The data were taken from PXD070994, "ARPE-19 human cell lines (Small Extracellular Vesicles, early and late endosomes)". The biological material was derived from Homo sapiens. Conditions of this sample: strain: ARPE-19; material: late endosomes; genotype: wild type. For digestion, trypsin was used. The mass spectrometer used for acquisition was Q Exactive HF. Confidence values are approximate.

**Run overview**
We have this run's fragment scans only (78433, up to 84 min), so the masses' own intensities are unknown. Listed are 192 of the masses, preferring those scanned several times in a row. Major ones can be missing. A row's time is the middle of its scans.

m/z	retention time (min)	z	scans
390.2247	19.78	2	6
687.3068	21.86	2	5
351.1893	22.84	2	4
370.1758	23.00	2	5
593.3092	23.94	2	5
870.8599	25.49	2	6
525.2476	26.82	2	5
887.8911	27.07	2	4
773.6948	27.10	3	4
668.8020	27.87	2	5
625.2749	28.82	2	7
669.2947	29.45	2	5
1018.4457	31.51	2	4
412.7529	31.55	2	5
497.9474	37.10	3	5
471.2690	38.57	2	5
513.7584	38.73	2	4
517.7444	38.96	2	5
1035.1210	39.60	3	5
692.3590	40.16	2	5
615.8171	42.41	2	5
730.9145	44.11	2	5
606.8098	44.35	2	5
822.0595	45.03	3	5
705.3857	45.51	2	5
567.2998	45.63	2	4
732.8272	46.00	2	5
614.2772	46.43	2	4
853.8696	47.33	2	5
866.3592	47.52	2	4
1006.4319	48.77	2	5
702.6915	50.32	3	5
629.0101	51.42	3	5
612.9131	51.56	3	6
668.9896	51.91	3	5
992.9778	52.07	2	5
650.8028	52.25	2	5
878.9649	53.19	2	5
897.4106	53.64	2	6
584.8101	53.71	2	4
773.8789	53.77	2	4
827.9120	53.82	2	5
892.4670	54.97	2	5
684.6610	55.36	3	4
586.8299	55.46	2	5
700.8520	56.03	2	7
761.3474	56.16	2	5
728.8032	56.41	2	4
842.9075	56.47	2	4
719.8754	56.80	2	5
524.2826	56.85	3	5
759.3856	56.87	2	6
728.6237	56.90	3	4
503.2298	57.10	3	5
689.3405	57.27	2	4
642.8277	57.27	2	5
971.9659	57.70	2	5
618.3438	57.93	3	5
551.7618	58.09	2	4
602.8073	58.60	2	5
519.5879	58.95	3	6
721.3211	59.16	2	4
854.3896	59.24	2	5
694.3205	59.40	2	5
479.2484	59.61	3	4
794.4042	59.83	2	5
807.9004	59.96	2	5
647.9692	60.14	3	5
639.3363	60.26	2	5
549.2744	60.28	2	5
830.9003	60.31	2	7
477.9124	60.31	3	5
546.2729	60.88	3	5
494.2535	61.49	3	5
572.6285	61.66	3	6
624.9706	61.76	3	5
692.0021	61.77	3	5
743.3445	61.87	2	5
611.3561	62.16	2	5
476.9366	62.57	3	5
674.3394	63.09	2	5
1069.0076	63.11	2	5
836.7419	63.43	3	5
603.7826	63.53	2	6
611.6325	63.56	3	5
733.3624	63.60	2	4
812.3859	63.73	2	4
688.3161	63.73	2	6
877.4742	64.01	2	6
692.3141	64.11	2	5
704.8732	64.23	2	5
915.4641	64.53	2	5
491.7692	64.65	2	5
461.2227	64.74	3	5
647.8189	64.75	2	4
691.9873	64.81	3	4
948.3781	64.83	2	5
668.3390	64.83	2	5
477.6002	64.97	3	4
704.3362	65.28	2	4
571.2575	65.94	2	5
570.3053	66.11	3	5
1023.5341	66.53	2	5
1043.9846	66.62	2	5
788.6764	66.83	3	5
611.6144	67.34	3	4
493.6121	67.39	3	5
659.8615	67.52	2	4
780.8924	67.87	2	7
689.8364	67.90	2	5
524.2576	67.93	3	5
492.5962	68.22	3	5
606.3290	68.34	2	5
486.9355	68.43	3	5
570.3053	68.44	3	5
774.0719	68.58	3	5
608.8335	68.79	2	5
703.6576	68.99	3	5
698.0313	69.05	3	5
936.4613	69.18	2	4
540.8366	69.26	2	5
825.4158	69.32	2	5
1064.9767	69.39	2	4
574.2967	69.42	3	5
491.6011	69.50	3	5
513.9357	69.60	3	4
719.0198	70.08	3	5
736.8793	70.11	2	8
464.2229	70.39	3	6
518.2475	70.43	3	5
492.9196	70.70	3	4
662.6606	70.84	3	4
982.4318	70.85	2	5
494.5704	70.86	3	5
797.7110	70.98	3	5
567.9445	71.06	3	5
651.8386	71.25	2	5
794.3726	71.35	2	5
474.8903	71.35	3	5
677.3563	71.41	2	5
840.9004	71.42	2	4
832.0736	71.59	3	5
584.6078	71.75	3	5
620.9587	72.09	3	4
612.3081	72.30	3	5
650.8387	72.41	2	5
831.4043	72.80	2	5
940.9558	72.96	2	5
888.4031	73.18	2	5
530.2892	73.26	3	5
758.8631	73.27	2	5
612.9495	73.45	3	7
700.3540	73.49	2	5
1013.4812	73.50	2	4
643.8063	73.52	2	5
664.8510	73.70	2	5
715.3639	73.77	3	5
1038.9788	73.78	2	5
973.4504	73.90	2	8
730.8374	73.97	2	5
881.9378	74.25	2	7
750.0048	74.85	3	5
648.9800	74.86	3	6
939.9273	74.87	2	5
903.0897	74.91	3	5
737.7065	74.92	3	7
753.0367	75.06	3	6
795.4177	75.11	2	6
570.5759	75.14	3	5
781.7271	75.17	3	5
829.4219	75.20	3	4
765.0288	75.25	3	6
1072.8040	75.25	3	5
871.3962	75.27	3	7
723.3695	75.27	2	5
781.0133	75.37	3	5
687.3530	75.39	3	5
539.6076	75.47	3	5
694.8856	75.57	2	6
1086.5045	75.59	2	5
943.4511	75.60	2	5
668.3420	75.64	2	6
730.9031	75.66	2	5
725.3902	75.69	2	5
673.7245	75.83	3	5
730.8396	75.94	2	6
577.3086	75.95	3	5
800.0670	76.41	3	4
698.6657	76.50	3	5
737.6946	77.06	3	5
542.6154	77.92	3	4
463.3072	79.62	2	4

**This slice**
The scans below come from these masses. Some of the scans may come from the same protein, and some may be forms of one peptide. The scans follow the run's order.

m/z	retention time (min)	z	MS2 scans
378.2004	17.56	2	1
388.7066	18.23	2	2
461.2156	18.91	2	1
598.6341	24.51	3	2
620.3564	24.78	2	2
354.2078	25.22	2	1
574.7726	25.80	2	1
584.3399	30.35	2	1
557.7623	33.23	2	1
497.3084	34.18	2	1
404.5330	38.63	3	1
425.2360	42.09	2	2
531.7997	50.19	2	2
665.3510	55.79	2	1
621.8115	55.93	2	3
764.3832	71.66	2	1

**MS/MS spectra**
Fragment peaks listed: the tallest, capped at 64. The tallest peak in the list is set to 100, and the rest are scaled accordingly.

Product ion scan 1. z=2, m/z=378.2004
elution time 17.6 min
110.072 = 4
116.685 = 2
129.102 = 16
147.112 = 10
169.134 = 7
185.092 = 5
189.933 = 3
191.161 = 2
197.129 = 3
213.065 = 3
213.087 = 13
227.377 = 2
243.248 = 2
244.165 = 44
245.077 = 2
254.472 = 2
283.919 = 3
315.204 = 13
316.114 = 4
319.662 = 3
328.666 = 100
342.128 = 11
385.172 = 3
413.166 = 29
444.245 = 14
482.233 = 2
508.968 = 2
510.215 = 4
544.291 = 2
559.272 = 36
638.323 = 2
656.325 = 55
Sequences that fit:
1. VPDEAPK, almost certain
Source protein: Metalloreductase STEAP3 (STEAP3, Q658P3)
Peak labels: y6^2 = 328.67; y6 = 656.33; y2 = 244.17; y5 = 559.27; internal PDEA = 413.17; y1-H2O = 129.10; y4 = 444.25; internal PD = 213.09; y3 = 315.20; internal PDE = 342.13; y1 = 147.11; a2 = 169.13; internal PD-CO = 185.09; internal DEA = 316.11; b2 = 197.13; y6-H2O^2 = 319.66; internal DE = 245.08

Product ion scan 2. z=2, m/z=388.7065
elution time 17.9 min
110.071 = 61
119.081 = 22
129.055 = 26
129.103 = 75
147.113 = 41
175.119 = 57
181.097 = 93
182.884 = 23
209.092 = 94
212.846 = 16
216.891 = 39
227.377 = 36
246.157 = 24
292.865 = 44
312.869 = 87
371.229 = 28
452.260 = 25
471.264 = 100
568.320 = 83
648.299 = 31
Sequences that fit:
1. (pyro)-QPPPQAR, highly likely
Source protein: MARVEL domain-containing protein 1 (MARVELD1, Q9BSK0)
Peak labels: y4 = 471.26; b2 = 209.09; a2 = 181.10; y5 = 568.32; y1 = 175.12; y2 = 246.16

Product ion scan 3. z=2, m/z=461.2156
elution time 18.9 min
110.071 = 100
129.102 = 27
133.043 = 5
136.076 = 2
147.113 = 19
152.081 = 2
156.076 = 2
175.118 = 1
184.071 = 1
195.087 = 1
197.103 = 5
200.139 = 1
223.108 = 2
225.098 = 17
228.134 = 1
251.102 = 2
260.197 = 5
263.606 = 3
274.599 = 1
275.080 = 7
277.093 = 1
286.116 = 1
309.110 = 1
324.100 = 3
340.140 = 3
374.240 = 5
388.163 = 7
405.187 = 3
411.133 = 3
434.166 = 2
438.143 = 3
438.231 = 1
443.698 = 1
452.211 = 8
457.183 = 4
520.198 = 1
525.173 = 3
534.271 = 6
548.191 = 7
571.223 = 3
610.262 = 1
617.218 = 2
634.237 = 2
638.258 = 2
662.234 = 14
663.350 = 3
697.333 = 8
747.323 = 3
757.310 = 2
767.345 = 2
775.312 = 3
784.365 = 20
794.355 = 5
Sequences that fit:
1. HSYC(cam)NLK, almost certain
Source protein: MARVEL domain-containing protein 1 (MARVELD1, Q9BSK0)
Peak labels: immonium H = 110.07; y1-H2O = 129.10; y6 = 784.37; y1 = 147.11; b2 = 225.10; b5 = 662.23; parent-H2O^2 = 452.21; y5 = 697.33; b4 = 548.19; internal C(cam)N = 275.08; b3 = 388.16; y4 = 534.27; immonium C(cam) = 133.04; y2 = 260.20; y3 = 374.24; a2 = 197.10; internal YC(cam) = 324.10; a6 = 747.32; internal YC(cam)N = 438.14; internal SYC(cam) = 411.13; b6 = 775.31; internal SYC(cam)N = 525.17; b6-H2O = 757.31; internal SY = 251.10; a5 = 634.24; internal SY-CO = 223.11; y6-NH3 = 767.35; immonium Y = 136.08; internal NL-CO = 200.14; internal NL = 228.13; a4 = 520.20; b4^2 = 274.60

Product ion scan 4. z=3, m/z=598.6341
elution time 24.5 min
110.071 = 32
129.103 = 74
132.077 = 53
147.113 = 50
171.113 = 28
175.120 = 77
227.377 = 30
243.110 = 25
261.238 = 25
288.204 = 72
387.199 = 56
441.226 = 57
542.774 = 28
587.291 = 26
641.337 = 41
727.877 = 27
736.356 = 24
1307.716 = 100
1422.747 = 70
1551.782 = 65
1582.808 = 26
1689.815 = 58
Sequences that fit:
1. NQEDQRPTIASHELR, highly likely
Source protein: Isoform 5 of Regulator of G-protein signaling 20 (RGS20, O76081-6) (or a close relative)
Peak labels: y11 = 1307.72; y1 = 175.12; y2 = 288.20; y12 = 1422.75; y13 = 1551.78; y5 = 641.34; immonium H = 110.07; b2 = 243.11

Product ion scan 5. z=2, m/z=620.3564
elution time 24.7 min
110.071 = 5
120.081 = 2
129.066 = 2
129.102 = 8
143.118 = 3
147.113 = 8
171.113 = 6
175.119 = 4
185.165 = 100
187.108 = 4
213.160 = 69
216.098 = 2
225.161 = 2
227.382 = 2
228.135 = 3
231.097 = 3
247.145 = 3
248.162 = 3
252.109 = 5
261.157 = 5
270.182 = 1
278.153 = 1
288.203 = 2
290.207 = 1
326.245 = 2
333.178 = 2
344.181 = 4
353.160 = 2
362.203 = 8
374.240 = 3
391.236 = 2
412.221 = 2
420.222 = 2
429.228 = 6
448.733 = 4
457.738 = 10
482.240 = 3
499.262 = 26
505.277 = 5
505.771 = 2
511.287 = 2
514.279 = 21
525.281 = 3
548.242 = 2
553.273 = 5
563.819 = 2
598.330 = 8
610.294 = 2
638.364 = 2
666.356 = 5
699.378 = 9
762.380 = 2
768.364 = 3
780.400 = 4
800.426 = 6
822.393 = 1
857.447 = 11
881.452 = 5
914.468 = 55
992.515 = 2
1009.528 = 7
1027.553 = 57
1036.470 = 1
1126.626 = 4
Sequences that fit:
1. IVLGGTTVHNTK, almost certain
Source protein: Vacuolar protein sorting-associated protein 45 (VPS45, Q9NRW7)
Peak labels: a2 = 185.17; b2 = 213.16; y10 = 1027.55; y9 = 914.47; y4 = 499.26; y10^2 = 514.28; y8 = 857.45; y9^2 = 457.74; y6 = 699.38; y5 = 598.33; y3 = 362.20; y1-H2O = 129.10; y1 = 147.11; internal LG = 171.11; y7 = 800.43; y8^2 = 429.23; y10-H2O^2 = 505.28; immonium H = 110.07; internal HN = 252.11; y9-H2O^2 = 448.73; y11 = 1126.63; internal LGG = 228.14; y4-NH3 = 482.24; y2 = 248.16; internal LG-CO = 143.12; y11^2 = 563.82; y8-H2O^2 = 420.22; internal NT = 216.10; y10-NH3^2 = 505.77; b3 = 326.25; internal VLG = 270.18

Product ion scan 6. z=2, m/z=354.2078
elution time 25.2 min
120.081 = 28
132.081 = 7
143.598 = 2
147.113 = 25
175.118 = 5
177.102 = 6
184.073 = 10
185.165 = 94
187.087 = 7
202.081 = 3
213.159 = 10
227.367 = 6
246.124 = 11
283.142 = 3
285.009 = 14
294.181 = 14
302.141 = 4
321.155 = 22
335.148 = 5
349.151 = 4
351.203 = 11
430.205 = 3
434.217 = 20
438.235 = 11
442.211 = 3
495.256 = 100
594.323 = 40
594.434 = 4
Sequences that fit:
1. LVGSGFK, almost certain
Source protein: Metalloreductase STEAP3 (STEAP3, Q658P3)
Peak labels: y5 = 495.26; a2 = 185.17; y6 = 594.32; immonium F = 120.08; y1 = 147.11; y2 = 294.18; y4 = 438.24; y3 = 351.20; b2 = 213.16; internal GSG-H2O = 184.07; internal GSGF = 349.15; internal GSG = 202.08

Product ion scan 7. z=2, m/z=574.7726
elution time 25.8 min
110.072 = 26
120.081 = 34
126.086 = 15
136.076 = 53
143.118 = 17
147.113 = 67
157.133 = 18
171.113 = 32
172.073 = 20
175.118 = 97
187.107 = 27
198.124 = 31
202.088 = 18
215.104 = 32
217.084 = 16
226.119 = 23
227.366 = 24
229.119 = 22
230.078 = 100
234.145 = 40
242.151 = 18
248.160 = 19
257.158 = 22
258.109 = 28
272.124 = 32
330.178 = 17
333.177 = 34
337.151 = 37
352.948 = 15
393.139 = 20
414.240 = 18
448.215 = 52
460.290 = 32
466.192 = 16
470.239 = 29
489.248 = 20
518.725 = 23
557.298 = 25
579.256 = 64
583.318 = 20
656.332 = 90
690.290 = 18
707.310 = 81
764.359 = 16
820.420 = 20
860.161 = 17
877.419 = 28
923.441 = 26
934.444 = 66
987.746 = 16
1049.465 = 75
Sequences that fit:
1. VDGGLQMGSER, almost certain
Source protein: Isoform 5 of Regulator of G-protein signaling 20 (RGS20, O76081-6)
Peak labels: internal DGG = 230.08; y1 = 175.12; y6 = 707.31; y10 = 1049.47; y9 = 934.44; y5 = 579.26; y4 = 448.22; b2 = 215.10; b3 = 272.12; y8 = 877.42; a2 = 187.11; y6-NH3 = 690.29

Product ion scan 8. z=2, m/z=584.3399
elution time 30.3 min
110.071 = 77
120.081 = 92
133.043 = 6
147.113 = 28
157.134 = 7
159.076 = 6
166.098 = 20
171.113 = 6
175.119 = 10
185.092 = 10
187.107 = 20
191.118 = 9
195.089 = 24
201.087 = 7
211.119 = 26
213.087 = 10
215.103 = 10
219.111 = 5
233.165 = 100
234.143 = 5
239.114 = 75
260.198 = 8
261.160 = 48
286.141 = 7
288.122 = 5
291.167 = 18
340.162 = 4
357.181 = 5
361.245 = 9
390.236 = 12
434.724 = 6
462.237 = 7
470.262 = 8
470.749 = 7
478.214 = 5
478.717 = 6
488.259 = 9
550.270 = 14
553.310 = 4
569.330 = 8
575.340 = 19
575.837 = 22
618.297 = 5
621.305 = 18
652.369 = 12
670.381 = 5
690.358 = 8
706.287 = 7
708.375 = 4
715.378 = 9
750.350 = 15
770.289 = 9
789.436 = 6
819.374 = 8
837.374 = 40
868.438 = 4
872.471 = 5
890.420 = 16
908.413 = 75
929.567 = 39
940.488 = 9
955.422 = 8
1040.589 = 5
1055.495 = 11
Sequences that fit:
1. HTPTGTLVTIK, almost certain
Source protein: STE20-related kinase adapter protein beta (STRADB, Q9C0K7)
Peak labels: immonium H = 110.07; b2 = 239.11; y9 = 929.57; y1 = 147.11; a2 = 211.12; parent-H2O^2 13C = 575.84; parent-H2O^2 = 575.34; y3 = 361.25; internal PTGTLV = 569.33; internal PTGTL = 470.26; y2 = 260.20; b7-H2O = 690.36; b7 = 708.38

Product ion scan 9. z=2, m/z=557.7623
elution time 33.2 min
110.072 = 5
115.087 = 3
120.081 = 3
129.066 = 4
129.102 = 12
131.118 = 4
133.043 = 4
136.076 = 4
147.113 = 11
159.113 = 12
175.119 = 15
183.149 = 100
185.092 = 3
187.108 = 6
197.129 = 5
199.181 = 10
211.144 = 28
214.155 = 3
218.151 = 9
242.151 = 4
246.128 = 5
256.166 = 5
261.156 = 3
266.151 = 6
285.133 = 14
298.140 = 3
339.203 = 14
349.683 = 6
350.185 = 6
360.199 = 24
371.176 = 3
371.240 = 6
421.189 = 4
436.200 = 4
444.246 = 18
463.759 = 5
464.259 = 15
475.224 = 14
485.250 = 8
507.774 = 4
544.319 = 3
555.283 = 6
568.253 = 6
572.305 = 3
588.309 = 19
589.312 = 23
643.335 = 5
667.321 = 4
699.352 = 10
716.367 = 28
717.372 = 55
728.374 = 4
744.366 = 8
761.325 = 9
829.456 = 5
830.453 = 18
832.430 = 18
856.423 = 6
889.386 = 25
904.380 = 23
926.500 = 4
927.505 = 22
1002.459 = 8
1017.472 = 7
Sequences that fit:
1. PIC(cam)GDQPEAK, almost certain
Source protein: Metalloreductase STEAP3 (STEAP3, Q658P3)
Peak labels: a2 = 183.15; b2 = 211.14; y8 = 904.38; y4 = 444.25; y1-H2O = 129.10; y1 = 147.11; y2 = 218.15; y9 = 1017.47; y5-NH3 = 555.28; immonium C(cam) = 133.04; y5 = 572.31; b3 = 371.18; internal PEA = 298.14

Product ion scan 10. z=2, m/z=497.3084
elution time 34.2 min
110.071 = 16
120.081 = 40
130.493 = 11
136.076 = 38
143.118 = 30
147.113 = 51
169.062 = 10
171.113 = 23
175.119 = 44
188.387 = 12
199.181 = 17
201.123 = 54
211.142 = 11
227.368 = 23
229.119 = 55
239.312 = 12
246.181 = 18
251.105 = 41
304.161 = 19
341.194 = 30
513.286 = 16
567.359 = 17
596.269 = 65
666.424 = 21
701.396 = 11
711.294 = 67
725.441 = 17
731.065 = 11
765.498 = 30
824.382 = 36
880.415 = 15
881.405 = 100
Sequences that fit:
1. VEVVLLHGK, almost certain
Source protein: Protein ABHD14A (ABHD14A, Q9BUJ0)
Peak labels: b2 = 229.12; a2 = 201.12; y1 = 147.11; y3 = 341.19; y7 = 765.50; y6 = 666.42; y5 = 567.36; immonium H = 110.07
Probably mixed in: LGLDYEER/2 at m/z 497.75, with b2 = 171.11; y1 = 175.12; y2 = 304.16; y4 = 596.27; y5 = 711.29; y6 = 824.38; y7 = 881.41

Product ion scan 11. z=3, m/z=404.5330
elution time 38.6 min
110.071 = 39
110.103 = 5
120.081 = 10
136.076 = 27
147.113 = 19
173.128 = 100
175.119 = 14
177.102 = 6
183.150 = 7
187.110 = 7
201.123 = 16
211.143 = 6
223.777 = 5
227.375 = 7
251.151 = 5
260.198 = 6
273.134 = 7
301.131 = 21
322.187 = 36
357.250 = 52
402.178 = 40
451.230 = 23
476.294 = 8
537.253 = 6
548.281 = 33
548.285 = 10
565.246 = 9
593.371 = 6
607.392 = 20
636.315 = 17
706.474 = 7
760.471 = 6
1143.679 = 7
Sequences that fit:
1. TYHYVPEFR, almost certain
Source protein: Protein YIPF1 (YIPF1, Q9Y548)
Peak labels: b3 = 402.18; immonium H = 110.07; y2 = 322.19; y4 = 548.28; immonium Y = 136.08; y3 = 451.23; y1 = 175.12; immonium F = 120.08; b4 = 565.25

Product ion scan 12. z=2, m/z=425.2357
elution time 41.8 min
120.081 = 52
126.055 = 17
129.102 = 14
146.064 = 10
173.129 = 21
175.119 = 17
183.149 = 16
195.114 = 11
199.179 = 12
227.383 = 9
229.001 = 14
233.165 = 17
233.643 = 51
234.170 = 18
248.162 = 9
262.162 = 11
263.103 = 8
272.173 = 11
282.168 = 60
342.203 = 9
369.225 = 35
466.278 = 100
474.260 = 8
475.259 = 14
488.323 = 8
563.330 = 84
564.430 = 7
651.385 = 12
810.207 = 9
Sequences that fit:
1. (ac)-MLPPPPR, almost certain
Source protein: MARVEL domain-containing protein 1 (MARVELD1, Q9BSK0)
Peak labels: y4 = 466.28; y5 = 563.33; y5^2 = 282.17; y4^2 = 233.64; y3 = 369.23; y1 = 175.12; y2 = 272.17; internal PP = 195.11; a1 = 146.06

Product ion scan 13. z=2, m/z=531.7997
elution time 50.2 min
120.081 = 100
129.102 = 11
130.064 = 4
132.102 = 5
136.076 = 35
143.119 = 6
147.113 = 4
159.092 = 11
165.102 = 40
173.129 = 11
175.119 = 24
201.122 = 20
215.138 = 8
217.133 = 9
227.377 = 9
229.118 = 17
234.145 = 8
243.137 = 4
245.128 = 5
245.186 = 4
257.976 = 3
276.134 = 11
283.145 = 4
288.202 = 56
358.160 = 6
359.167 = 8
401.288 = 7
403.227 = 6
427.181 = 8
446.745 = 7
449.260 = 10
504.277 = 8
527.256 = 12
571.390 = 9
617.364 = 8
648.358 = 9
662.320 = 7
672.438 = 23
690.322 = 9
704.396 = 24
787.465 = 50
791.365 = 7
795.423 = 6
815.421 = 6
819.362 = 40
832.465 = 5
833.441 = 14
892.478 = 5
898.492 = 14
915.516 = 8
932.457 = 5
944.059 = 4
Sequences that fit:
1. FQDTGLLLR, almost certain
Source protein: Solute carrier family 35 member C2 (SLC35C2, Q9NQQ7)
Peak labels: immonium F = 120.08; y2 = 288.20; y7 = 787.47; y1 = 175.12; y6 = 672.44; y8-NH3 = 898.49; b2 = 276.13; y8-H2O^2 = 449.26; y5 = 571.39; y8 = 915.52; y3 = 401.29

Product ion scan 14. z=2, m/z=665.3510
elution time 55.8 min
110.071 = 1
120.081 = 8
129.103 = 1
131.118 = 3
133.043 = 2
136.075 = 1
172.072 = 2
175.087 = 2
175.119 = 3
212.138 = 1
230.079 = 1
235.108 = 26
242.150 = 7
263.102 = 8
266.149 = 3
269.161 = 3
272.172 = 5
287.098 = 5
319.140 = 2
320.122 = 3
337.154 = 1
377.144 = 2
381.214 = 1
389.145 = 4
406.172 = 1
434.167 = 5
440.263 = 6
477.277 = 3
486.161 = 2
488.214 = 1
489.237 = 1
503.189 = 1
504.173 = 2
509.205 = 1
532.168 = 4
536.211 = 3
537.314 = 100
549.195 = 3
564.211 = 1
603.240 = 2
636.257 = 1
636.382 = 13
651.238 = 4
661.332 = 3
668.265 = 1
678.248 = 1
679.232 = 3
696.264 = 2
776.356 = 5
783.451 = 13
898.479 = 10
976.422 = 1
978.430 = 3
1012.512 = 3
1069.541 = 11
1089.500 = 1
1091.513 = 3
Sequences that fit:
1. GFDNLTSVHLAR, highly likely
Source protein: STE20-related kinase adapter protein beta (STRADB, Q9C0K7)
Peak labels: y7 = 783.45; immonium F = 120.08; y8-NH3^2 = 440.26; b4 = 434.17; b3 = 320.12; y1 = 175.12; immonium H = 110.07; a4 = 406.17

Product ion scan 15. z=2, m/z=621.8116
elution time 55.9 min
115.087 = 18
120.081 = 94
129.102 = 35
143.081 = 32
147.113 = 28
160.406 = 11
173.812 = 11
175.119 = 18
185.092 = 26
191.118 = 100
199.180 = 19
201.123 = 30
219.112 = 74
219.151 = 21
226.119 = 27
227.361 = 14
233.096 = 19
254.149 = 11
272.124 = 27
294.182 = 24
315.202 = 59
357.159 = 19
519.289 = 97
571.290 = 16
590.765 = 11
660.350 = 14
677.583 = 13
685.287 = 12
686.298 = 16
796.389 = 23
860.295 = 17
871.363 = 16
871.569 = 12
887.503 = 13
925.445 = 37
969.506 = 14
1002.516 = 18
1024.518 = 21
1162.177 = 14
Sequences that fit:
1. AFVENYPQFK, almost certain
Source protein: Vacuolar protein sorting-associated protein 45 (VPS45, Q9NRW7)
Peak labels: a2 = 191.12; y4 = 519.29; immonium F = 120.08; b2 = 219.11; y7 = 925.45; y1-H2O = 129.10; y1 = 147.11; internal PQ = 226.12; y2 = 294.18; y6 = 796.39; y8 = 1024.52

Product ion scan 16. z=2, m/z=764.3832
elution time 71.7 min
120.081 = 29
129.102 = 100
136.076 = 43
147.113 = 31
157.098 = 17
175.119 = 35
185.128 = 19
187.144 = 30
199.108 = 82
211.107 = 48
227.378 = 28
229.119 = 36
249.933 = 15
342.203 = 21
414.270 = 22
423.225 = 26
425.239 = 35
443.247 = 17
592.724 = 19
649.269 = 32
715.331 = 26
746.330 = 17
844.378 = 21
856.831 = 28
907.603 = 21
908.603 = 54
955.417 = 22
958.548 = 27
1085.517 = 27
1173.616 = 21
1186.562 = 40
Sequences that fit: no confident match

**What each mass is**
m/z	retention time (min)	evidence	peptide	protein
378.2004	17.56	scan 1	VPDEAPK	STEAP3
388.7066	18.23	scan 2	(pyro)-QPPPQAR	MARVELD1
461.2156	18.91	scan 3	HSYC(cam)NLK	MARVELD1
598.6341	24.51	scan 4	NQEDQRPTIASHELR	RGS20 (or a close relative)
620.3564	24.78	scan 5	IVLGGTTVHNTK	VPS45
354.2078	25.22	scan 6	LVGSGFK	STEAP3
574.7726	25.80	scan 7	VDGGLQMGSER	RGS20
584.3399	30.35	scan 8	HTPTGTLVTIK	STRADB
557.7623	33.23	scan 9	PIC(cam)GDQPEAK	STEAP3
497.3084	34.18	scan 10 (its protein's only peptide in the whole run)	VEVVLLHGK	ABHD14A (rests on one peptide)
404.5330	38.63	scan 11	TYHYVPEFR	YIPF1
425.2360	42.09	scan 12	(ac)-MLPPPPR	MARVELD1
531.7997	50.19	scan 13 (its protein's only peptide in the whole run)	FQDTGLLLR	SLC35C2 (rests on one peptide)
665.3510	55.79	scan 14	GFDNLTSVHLAR	STRADB
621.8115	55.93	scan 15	AFVENYPQFK	VPS45
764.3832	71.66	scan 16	no label	-

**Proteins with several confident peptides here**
- Scans 1, 6 and 9: 3 peptides of Metalloreductase STEAP3 (STEAP3, Q658P3). These scans cover residues 24-30, 47-53 and 166-175 of its 488 residues.
- Scans 2, 3 and 12: 3 peptides of MARVEL domain-containing protein 1 (MARVELD1, Q9BSK0). These scans cover residues 1-14 and 123-129 of its 173 residues.
- Scans 4 and 7: 2 peptides of Isoform 5 of Regulator of G-protein signaling 20 (RGS20, O76081-6). These scans cover residues 19-29 and 78-92 of its 241 residues. 1 of the peptides could also come from a close relative.
- Scans 5 and 15: 2 peptides of Vacuolar protein sorting-associated protein 45 (VPS45, Q9NRW7). These scans cover residues 313-322 and 530-541 of its 570 residues.
- Scans 8 and 14: 2 peptides of STE20-related kinase adapter protein beta (STRADB, Q9C0K7). These scans cover residues 67-89 of its 418 residues.